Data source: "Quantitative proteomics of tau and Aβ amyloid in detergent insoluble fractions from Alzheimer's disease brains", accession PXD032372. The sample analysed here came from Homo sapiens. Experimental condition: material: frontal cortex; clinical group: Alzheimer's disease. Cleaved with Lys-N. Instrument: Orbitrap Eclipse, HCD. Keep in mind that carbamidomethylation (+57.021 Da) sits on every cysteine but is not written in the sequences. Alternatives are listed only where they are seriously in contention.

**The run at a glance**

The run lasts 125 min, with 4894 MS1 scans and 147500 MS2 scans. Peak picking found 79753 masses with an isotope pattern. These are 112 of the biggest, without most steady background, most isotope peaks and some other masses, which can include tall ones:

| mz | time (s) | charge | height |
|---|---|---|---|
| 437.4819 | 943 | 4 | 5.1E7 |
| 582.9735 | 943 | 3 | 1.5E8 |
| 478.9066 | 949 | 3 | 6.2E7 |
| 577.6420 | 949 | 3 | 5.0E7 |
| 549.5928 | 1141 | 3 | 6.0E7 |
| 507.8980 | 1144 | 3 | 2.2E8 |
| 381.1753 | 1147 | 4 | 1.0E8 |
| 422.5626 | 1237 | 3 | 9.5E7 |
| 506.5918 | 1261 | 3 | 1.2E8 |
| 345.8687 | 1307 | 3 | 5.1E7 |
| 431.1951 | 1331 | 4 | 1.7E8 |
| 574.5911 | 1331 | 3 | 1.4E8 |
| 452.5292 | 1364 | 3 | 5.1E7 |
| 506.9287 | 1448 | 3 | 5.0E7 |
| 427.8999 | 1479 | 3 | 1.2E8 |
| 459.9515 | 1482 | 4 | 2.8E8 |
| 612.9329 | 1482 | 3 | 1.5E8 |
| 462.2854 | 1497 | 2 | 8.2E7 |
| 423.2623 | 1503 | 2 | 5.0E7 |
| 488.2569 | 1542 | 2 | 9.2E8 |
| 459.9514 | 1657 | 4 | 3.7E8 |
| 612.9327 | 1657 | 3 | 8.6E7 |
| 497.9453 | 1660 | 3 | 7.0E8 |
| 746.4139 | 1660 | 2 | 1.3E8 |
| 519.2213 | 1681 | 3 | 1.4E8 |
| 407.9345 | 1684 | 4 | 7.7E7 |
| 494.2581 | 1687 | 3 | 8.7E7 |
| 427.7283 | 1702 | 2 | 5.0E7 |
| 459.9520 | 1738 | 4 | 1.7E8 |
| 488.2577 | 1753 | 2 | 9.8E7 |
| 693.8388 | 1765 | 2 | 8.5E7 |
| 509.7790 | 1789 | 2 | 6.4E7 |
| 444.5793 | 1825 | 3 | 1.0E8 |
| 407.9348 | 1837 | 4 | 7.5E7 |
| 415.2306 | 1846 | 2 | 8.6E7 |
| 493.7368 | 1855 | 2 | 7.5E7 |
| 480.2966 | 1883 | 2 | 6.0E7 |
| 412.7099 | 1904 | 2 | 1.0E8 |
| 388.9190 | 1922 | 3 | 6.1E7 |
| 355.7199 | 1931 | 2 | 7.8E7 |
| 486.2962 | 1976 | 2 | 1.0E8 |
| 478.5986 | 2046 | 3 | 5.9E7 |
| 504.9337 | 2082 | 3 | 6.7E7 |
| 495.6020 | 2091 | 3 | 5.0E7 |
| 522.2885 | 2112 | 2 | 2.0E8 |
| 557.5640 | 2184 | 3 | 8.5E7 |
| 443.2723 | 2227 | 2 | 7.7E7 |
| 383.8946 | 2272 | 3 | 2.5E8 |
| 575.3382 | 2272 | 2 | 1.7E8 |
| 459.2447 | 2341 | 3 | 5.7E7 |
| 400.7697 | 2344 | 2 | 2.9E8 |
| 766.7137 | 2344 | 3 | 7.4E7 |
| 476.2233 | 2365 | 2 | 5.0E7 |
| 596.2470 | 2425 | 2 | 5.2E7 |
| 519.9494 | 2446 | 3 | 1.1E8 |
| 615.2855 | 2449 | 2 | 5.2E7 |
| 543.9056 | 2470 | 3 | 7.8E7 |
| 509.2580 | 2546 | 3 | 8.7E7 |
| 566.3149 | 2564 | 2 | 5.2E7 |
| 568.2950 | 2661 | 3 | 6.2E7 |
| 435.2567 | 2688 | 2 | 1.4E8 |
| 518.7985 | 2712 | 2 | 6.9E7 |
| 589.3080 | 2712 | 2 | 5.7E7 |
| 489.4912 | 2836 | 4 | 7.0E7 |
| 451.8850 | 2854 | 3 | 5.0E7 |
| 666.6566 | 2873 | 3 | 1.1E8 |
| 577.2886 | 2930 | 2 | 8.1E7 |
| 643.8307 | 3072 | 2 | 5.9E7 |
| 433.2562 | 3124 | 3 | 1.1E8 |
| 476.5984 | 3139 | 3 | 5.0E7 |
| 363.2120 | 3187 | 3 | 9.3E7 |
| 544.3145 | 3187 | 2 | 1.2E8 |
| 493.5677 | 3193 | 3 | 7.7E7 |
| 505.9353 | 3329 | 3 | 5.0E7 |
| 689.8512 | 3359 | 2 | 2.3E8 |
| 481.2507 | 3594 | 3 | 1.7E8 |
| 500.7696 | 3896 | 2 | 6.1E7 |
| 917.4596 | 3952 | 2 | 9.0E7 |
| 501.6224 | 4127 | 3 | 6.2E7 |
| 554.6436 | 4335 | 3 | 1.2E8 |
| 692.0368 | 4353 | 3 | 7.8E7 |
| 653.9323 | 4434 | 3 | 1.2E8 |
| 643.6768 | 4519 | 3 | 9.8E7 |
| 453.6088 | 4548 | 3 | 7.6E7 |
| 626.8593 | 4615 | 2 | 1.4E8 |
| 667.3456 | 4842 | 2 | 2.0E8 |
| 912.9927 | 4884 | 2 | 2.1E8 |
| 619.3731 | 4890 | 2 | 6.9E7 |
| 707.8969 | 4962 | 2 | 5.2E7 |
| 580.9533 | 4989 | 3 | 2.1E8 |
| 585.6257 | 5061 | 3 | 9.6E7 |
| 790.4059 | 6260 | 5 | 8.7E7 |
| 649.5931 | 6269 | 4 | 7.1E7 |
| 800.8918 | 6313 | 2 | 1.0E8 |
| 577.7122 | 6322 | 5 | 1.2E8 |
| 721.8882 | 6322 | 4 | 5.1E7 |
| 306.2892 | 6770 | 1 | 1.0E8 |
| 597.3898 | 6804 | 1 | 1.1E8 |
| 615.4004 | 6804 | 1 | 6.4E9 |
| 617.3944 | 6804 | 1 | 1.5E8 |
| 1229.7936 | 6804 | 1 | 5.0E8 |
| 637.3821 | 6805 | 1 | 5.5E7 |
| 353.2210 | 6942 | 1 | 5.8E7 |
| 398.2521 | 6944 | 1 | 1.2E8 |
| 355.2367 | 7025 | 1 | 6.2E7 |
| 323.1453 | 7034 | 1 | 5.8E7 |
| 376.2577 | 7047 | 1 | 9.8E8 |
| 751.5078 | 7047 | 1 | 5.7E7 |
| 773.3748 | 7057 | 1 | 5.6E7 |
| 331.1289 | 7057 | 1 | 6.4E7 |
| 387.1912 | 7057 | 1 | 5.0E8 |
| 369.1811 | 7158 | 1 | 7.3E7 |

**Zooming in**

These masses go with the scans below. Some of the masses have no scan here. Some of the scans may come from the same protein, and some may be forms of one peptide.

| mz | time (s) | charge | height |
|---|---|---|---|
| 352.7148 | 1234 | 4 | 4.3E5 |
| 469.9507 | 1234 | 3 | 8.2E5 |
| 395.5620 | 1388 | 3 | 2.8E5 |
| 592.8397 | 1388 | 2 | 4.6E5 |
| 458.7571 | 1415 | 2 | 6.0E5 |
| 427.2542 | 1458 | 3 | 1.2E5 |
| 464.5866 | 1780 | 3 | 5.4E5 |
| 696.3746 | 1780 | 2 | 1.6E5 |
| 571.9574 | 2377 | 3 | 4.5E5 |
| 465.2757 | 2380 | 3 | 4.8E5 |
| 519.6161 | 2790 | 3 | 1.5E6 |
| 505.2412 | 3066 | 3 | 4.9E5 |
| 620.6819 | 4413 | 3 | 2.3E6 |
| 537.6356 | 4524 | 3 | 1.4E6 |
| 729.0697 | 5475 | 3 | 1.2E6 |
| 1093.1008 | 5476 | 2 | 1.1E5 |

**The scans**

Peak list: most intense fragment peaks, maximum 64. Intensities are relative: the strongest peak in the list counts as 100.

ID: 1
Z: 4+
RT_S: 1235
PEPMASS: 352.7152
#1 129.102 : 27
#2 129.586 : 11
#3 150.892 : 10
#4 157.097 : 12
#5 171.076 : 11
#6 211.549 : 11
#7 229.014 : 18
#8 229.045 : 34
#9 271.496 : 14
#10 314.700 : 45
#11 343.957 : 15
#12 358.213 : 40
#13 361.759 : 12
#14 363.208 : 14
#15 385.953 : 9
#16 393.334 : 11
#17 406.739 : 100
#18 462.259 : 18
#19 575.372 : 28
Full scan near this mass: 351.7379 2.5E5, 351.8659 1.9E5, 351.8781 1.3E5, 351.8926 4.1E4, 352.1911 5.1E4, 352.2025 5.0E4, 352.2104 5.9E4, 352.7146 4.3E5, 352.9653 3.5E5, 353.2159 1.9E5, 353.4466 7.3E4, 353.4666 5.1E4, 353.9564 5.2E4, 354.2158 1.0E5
Leading candidate: KKIPEPSPVTRR
Certainty: 0.90
Lower-ranked matches: n/a
Peak identities: 406.74 = y7^2, 314.70 = y5^2, 358.21 = y6^2, 129.10 = b2^2, 462.26 = y8-H2O^2, 271.50 = y7^3

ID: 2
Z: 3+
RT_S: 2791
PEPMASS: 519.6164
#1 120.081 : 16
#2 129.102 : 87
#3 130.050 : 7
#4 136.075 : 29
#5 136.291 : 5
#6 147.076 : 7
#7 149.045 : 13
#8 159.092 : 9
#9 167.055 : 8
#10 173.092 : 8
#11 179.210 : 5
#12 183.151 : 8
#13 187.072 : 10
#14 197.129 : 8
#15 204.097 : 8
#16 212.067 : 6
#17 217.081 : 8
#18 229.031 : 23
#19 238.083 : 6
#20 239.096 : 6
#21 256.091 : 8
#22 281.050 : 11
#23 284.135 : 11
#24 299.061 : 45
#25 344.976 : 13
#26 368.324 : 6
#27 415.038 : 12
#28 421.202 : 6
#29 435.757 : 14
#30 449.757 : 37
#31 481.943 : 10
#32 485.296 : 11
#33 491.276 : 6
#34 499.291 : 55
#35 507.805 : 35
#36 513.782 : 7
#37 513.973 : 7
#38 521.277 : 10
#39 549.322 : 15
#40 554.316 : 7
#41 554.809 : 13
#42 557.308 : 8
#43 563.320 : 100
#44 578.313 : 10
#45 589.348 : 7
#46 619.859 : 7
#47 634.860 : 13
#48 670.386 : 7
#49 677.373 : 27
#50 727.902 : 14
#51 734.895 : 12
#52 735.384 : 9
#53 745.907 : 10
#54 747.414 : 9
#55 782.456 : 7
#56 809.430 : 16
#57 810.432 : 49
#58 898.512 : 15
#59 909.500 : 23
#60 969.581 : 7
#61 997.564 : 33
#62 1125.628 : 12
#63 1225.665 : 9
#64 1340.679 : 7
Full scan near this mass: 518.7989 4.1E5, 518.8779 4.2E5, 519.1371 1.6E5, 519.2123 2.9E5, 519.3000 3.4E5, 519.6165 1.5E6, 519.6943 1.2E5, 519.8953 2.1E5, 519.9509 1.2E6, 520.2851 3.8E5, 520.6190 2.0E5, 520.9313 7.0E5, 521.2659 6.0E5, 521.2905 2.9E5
Leading candidate: KSENARLVVQIDNA
Certainty: 0.90
Lower-ranked matches: n/a
Peak identities: 563.32 = b10^2, 499.29 = b9^2, 449.76 = b8^2, 997.56 = b9, 677.37 = b12^2, 898.51 = b8, 554.81 = b10-NH3^2, 1125.63 = b10, 187.07 = y2-NH3, 204.10 = y2, 173.09 = b3^2, 619.86 = b11^2, 554.32 = b10-H2O^2, 969.58 = a9

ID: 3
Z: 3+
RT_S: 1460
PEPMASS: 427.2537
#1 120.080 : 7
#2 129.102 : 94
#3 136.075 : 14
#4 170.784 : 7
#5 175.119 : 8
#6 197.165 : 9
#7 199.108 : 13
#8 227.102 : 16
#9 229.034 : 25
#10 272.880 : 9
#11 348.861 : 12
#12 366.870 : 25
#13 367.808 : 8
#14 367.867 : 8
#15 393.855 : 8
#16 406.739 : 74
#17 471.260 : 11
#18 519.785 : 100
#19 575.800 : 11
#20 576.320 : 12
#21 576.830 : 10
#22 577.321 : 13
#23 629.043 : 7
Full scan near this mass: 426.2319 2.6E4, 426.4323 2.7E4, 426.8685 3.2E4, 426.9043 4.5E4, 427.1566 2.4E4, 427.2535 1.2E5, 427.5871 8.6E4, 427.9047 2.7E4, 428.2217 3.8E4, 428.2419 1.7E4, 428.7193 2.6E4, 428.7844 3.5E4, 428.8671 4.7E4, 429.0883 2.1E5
Leading candidate: KIPEPSPVTRR
Certainty: 0.99
Lower-ranked matches: n/a
Peak identities: 519.79 = y9^2, 406.74 = y7^2, 227.10 = int(PE), 199.11 = int(PE-CO), 471.26 = y8^2, 175.12 = y1

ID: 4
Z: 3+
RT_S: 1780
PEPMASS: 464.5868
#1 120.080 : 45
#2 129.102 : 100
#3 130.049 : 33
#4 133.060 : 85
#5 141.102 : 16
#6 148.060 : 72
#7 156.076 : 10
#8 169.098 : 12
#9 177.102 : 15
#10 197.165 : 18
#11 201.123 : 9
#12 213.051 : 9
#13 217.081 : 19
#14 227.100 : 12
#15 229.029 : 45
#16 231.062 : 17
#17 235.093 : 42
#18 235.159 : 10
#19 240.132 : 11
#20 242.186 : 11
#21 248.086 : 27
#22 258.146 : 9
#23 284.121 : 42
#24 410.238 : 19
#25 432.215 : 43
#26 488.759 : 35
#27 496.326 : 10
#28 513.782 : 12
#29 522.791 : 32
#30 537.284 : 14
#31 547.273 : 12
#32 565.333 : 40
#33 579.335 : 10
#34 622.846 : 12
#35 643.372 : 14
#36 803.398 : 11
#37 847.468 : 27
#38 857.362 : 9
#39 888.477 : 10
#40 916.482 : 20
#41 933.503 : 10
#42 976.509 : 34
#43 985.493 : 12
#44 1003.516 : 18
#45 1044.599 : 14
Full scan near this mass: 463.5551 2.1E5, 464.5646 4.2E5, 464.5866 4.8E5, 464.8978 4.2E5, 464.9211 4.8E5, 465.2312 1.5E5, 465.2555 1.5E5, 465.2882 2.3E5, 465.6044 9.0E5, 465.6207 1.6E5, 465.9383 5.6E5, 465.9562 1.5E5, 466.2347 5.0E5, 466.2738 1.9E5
Leading candidate: KIGSISRQSSLSE
Certainty: 0.90
Lower-ranked matches: n/a
Peak identities: 148.06 = y1, 235.09 = y2, 130.05 = y1-H2O, 522.79 = b10^2, 217.08 = y2-H2O, 141.10 = b3-H2O^2, 1044.60 = b10, 513.78 = b10-H2O^2, 622.85 = b12^2, 547.27 = y10^2, 240.13 = int(IGS-H2O), 242.19 = b2, 579.34 = b11^2, 258.15 = int(IGS)

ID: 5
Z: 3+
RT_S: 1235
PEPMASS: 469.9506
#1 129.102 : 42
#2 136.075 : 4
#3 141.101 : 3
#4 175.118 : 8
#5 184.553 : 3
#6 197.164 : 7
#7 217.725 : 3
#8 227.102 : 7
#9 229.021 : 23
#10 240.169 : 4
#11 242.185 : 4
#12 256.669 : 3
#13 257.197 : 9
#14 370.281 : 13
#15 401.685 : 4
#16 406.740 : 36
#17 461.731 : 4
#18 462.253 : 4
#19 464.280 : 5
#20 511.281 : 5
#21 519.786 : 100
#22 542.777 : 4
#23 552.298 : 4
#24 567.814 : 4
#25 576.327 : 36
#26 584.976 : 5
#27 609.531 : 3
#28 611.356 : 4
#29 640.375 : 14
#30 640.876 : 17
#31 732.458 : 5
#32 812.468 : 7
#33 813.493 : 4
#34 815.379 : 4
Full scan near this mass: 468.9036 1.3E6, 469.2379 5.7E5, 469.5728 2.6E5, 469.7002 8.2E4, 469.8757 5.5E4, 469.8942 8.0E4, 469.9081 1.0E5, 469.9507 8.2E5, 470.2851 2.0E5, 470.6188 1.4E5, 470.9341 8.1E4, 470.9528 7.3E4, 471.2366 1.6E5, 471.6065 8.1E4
Relative to scan 3, the neutral mass is about 128.09 Da heavier. The peaks in common include scan 3's y1, y7^2 and y9^2.
Leading candidate: KKIPEPSPVTRR
Certainty: 0.90
Lower-ranked matches: n/a
Peak identities: 519.79 = y9^2, 129.10 = b2^2, 576.33 = y10^2, 406.74 = y7^2, 640.88 = y11^2+i, 640.38 = y11^2, 370.28 = b3, 257.20 = b2, 175.12 = y1, 812.47 = y7, 227.10 = int(PE), 464.28 = parent-NH3^3, 611.36 = y5-NH3, 462.25 = y8-H2O^2, 242.19 = int(KI), 567.81 = y10-NH3^2, 240.17 = b2-NH3

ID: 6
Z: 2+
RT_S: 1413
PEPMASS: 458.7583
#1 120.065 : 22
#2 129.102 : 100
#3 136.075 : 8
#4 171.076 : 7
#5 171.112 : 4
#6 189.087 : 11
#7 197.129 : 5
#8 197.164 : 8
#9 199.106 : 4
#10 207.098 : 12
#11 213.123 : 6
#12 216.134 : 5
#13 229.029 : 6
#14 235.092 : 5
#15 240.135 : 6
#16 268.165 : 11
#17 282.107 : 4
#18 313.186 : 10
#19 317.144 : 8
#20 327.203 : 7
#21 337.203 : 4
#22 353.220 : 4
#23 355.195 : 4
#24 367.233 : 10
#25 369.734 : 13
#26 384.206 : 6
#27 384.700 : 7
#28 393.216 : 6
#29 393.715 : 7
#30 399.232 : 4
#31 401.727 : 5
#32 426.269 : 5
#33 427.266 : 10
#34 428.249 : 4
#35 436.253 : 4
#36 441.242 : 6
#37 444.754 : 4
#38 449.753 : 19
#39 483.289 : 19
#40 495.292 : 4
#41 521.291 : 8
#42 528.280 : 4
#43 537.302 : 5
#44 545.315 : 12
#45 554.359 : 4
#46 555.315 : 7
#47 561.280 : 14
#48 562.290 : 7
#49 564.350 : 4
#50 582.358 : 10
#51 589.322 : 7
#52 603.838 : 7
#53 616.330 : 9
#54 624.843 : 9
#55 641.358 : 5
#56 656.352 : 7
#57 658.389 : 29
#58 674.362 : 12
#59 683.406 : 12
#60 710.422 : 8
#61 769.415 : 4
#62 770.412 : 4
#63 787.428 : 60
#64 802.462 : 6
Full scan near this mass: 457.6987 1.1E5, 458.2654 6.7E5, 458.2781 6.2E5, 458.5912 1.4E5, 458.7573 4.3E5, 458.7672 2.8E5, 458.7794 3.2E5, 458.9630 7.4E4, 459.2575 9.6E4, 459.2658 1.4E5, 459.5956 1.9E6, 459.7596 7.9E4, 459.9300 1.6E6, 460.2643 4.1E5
Leading candidate: KSPVAVQST
Certainty: 0.99
Lower-ranked matches: n/a
Peak identities: 120.07 = y1, 483.29 = b5, 449.75 = parent-H2O^2, 207.10 = y2, 189.09 = y2-H2O, 268.17 = int(PVA), 582.36 = b6, 367.23 = int(PVAV), 313.19 = b3, 710.42 = b7, 317.14 = y3-H2O, 216.13 = b2, 564.35 = b6-H2O, 495.29 = int(PVAVQ), 770.41 = y8-H2O, 199.11 = b2-NH3, 399.23 = b8^2, 355.20 = int(SPVA)

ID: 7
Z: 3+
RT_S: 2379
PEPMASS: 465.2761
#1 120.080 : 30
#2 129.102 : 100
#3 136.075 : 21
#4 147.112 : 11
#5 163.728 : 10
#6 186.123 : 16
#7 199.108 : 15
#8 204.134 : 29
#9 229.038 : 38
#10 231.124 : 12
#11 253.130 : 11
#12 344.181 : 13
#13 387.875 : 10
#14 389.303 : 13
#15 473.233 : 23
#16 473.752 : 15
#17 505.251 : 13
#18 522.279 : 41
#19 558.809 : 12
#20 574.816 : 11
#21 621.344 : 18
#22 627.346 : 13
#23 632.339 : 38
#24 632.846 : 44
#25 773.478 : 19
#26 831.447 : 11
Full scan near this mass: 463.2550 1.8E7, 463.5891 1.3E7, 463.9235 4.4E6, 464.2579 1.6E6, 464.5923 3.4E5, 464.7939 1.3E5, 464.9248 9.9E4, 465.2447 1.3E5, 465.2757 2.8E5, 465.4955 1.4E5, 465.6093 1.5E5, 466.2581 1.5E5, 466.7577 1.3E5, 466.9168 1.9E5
Leading candidate: KQQHVIETLIGK
Certainty: 0.90
Lower-ranked matches: n/a
Peak identities: 129.10 = y1-H2O, 522.28 = b4, 120.08 = b2-H2O^2, 204.13 = y2, 773.48 = y7, 621.34 = b5, 186.12 = y2-H2O, 473.75 = b8-H2O^2, 505.25 = b4-NH3, 344.18 = int(IET), 147.11 = y1, 253.13 = b4-NH3^2

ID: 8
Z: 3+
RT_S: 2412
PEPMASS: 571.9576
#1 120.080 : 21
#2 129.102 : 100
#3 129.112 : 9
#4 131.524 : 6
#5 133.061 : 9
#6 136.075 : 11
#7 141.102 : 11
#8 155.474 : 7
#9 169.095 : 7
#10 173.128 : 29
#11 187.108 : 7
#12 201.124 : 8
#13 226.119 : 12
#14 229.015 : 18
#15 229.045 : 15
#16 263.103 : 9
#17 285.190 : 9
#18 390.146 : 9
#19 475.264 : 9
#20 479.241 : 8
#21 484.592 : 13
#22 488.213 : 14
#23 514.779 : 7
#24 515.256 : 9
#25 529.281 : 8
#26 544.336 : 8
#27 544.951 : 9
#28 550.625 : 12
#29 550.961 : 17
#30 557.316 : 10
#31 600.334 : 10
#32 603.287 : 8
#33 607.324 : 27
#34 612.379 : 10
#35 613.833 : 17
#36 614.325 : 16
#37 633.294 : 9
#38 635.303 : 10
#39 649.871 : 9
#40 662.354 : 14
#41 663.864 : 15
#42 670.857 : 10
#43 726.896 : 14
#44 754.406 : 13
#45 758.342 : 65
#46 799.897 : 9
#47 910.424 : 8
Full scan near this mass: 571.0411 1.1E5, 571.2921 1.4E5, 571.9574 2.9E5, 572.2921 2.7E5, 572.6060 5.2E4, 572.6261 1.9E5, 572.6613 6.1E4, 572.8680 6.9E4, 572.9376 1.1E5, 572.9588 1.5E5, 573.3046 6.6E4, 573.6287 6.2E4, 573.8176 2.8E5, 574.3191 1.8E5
Leading candidate: KGVIVDKDFSHPQM[+15.9949]P
Certainty: 0.90
Lower-ranked matches: n/a
Peak identities: 120.08 = imm F, 613.83 = b11^2, 550.96 = parent-CH4SO^3+i, 488.21 = y4, 662.35 = b12^2, 550.63 = parent-CH4SO^3, 612.38 = b6, 285.19 = b3, 799.90 = b14^2, 263.10 = y2, 169.10 = b2-NH3

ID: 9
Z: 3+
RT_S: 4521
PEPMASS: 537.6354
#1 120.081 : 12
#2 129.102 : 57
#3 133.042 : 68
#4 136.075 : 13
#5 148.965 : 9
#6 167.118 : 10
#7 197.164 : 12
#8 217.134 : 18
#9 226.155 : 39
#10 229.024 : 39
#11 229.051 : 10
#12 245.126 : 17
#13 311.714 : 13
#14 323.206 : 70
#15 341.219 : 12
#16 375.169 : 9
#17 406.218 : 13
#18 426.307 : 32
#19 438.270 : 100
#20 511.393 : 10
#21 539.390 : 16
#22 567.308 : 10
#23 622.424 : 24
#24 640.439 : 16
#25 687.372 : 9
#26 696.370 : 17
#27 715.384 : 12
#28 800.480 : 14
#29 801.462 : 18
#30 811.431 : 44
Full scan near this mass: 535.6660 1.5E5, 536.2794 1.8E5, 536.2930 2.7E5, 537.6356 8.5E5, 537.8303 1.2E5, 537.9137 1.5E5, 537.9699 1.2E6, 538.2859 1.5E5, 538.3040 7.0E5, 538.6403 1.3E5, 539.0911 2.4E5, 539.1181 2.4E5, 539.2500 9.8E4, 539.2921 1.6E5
Leading candidate: KIAILTCPFEPPKP
Certainty: 0.99
Lower-ranked matches: n/a
Peak identities: 438.27 = y4, 323.21 = y3-H2O, 133.04 = imm C(cam), 811.43 = y7, 226.16 = y2-H2O, 426.31 = b4, 622.42 = b6-H2O, 217.13 = int(PF-CO), 245.13 = int(PF), 696.37 = y6-H2O, 539.39 = b5, 640.44 = b6, 800.48 = b7, 406.22 = y7^2, 311.71 = b6-H2O^2, 120.08 = imm F, 341.22 = y3, 511.39 = a5, 567.31 = y5, 375.17 = int(LTC)

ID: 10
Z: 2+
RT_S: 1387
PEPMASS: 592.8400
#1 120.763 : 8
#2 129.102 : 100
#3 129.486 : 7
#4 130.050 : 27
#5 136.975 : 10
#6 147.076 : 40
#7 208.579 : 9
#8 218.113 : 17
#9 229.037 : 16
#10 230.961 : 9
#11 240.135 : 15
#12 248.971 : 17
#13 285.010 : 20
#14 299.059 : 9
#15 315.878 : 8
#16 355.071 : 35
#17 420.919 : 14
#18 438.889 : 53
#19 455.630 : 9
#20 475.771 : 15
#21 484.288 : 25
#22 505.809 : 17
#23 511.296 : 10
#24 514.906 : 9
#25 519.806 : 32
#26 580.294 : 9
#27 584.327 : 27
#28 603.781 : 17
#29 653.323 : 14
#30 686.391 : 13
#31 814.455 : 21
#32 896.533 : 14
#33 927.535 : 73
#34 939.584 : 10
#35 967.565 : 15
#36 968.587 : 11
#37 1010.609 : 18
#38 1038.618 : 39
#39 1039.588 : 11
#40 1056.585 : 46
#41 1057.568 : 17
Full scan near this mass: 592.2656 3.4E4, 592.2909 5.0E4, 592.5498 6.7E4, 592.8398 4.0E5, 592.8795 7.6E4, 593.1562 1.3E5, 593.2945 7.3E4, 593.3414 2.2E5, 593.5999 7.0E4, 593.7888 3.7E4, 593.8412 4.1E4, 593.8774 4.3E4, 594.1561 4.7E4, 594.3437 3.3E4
Leading candidate: KELQRLQAAQ
Certainty: 0.99
Lower-ranked matches: n/a
Peak identities: 927.54 = y8, 1056.59 = y9, 147.08 = y1, 1038.62 = b9, 519.81 = b9^2, 584.33 = parent-NH3^2, 130.05 = y1-NH3, 484.29 = b8^2, 814.46 = y7, 1010.61 = a9, 218.11 = y2, 967.57 = b8, 475.77 = b8-NH3^2, 240.14 = b2-H2O, 896.53 = b7, 686.39 = y6, 511.30 = b9-NH3^2

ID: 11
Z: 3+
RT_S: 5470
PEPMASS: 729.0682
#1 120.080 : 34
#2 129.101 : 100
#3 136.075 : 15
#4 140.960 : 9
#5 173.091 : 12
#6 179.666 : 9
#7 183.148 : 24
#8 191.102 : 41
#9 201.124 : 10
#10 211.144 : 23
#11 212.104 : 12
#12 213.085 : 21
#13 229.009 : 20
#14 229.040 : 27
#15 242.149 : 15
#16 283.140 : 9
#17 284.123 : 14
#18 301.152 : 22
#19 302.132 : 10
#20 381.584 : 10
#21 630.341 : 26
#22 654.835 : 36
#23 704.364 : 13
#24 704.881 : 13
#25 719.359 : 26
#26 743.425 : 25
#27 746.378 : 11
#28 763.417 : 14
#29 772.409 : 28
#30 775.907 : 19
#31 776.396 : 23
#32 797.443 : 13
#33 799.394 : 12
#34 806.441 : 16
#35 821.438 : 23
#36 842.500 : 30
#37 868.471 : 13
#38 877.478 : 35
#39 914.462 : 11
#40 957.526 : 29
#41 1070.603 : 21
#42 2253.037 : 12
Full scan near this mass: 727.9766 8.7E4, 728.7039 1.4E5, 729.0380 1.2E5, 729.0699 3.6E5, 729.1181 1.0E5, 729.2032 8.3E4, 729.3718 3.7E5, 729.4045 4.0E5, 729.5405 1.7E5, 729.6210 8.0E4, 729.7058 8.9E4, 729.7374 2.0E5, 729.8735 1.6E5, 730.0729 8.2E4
Leading candidate: KISDSVLVDIKDTEPLIQTA
Certainty: 0.90
Lower-ranked matches: n/a
Peak identities: 191.10 = y2, 877.48 = b16^2, 842.50 = b8, 957.53 = b9, 772.41 = b14^2, 630.34 = b6, 743.43 = b7, 301.15 = y3-H2O, 1070.60 = b10, 868.47 = b16-H2O^2, 173.09 = y2-H2O, 302.13 = y3-NH3

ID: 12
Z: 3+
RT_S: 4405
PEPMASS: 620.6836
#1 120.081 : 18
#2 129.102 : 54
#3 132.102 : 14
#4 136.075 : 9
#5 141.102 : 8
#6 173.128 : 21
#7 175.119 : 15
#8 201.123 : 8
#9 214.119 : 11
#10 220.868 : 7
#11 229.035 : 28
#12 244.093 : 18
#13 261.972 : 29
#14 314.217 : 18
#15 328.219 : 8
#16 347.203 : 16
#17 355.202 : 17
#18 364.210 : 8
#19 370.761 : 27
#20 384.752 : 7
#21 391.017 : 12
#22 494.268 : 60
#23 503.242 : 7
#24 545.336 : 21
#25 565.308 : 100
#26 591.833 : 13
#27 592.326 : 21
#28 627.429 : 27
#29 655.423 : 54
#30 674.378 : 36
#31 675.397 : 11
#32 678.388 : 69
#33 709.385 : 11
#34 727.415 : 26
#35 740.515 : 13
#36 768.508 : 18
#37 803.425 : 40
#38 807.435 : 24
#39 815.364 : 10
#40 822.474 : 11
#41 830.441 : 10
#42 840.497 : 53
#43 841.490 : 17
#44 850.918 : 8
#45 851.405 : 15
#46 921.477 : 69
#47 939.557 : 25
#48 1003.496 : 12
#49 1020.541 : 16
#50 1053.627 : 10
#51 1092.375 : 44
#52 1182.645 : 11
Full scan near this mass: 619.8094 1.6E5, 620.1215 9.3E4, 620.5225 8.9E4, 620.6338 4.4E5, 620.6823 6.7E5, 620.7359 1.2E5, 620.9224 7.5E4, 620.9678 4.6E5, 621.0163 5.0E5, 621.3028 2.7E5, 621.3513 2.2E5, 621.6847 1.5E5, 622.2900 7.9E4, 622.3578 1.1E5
Leading candidate: KVIGNQSLVNELAFTAR
Certainty: 0.99
Lower-ranked matches: n/a
Peak identities: 565.31 = y5, 921.48 = y8, 678.39 = y6, 494.27 = y4, 840.50 = b8, 727.42 = b7, 939.56 = b9, 807.44 = y7, 173.13 = int(SL-CO), 120.08 = imm F, 244.09 = int(NE), 355.20 = b7-H2O^2, 347.20 = y3, 1020.54 = y9, 175.12 = y1, 591.83 = b11^2, 822.47 = b8-H2O, 709.39 = b7-H2O, 214.12 = int(VN), 1182.65 = b11, 201.12 = int(SL), 364.21 = b7^2

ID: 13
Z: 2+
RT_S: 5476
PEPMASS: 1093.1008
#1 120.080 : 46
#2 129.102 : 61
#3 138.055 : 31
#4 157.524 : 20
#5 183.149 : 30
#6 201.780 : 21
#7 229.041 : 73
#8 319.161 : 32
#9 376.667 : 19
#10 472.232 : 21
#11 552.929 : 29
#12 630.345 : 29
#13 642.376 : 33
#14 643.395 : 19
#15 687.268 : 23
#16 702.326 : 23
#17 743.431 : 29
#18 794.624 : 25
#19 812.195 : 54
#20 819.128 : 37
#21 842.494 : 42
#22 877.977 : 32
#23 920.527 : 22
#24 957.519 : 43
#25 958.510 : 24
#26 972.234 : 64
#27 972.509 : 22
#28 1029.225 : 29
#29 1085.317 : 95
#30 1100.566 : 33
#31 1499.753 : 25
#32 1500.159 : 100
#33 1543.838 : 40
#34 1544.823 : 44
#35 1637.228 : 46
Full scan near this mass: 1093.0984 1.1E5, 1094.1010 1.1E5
The same neutral mass as scan 11, at another charge and at about the same time. Recurring here: scan 11's b6, b7, b8 and b9.
Leading candidate: KISDSVLVDIKDTEPLIQTA
Certainty: 0.90
Lower-ranked matches: n/a
Peak identities: 957.52 = b9, 842.49 = b8, 1543.84 = b14, 642.38 = y6, 319.16 = y3, 630.35 = b6, 743.43 = b7, 972.51 = y18^2

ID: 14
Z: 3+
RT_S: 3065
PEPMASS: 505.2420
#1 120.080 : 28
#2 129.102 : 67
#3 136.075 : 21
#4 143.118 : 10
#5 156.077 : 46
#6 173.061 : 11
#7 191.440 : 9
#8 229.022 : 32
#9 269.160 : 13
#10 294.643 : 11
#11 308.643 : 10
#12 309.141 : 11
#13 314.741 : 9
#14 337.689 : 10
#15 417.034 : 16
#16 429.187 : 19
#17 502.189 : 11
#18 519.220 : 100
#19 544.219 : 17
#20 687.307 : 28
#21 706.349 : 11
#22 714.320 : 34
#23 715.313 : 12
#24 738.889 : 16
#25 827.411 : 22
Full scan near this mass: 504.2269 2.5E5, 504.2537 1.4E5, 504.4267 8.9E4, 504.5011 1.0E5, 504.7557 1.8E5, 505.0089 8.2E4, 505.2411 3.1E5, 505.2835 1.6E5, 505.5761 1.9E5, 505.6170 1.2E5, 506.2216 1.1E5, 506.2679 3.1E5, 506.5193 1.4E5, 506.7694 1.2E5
Leading candidate: KEM[+15.9949]NPALGIDCLH
Certainty: 0.99
Lower-ranked matches: n/a
Peak identities: 519.22 = b4, 156.08 = y1, 714.32 = y6, 687.31 = b6, 827.41 = y7, 429.19 = y3, 544.22 = y4, 269.16 = y2, 502.19 = b4-NH3, 308.64 = b5^2

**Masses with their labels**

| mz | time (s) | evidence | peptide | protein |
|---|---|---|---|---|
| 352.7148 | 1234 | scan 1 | KKIPEPSPVTRR | KIF21A |
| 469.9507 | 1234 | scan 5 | KKIPEPSPVTRR | KIF21A |
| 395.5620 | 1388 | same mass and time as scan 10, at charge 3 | KELQRLQAAQ | KIF21A |
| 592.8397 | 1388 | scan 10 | KELQRLQAAQ | KIF21A |
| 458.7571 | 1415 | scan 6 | KSPVAVQST | ECH1 |
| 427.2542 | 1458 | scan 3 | KIPEPSPVTRR | KIF21A |
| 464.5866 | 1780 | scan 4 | KIGSISRQSSLSE | KIF21A |
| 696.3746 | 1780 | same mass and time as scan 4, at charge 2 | KIGSISRQSSLSE | KIF21A |
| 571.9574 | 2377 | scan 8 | KGVIVDKDFSHPQM[+15.9949]P | CCT5 |
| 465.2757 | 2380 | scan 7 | KQQHVIETLIGK | CCT5 |
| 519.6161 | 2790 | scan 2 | KSENARLVVQIDNA | KRT31 (or a close relative), a contaminant |
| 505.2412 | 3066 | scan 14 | KEM[+15.9949]NPALGIDCLH | CCT5 |
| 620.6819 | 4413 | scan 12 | KVIGNQSLVNELAFTAR | ECH1 |
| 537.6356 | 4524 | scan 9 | KIAILTCPFEPPKP | CCT5 |
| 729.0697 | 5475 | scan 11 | KISDSVLVDIKDTEPLIQTA | CCT5 |
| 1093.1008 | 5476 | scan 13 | KISDSVLVDIKDTEPLIQTA | CCT5 |

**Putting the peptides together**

- Scans 1, 3, 4, 5 and 10: 4 peptides of Kinesin-like protein KIF21A (KIF21A, Q7Z4S6). These scans cover residues 730-739 and 1220-1244 of its 1674 residues.
- Scans 6 and 12: 2 peptides of Delta(3,5)-Delta(2,4)-dienoyl-CoA isomerase, mitochondrial (ECH1, Q13011). These scans cover residues 214-230 and 267-275 of its 328 residues.
- Scans 7, 8, 9, 11, 13 and 14: 5 peptides of T-complex protein 1 subunit epsilon (CCT5, P48643). These scans cover residues 150-169, 226-240, 247-260, 483-495 and 502-513 of its 541 residues.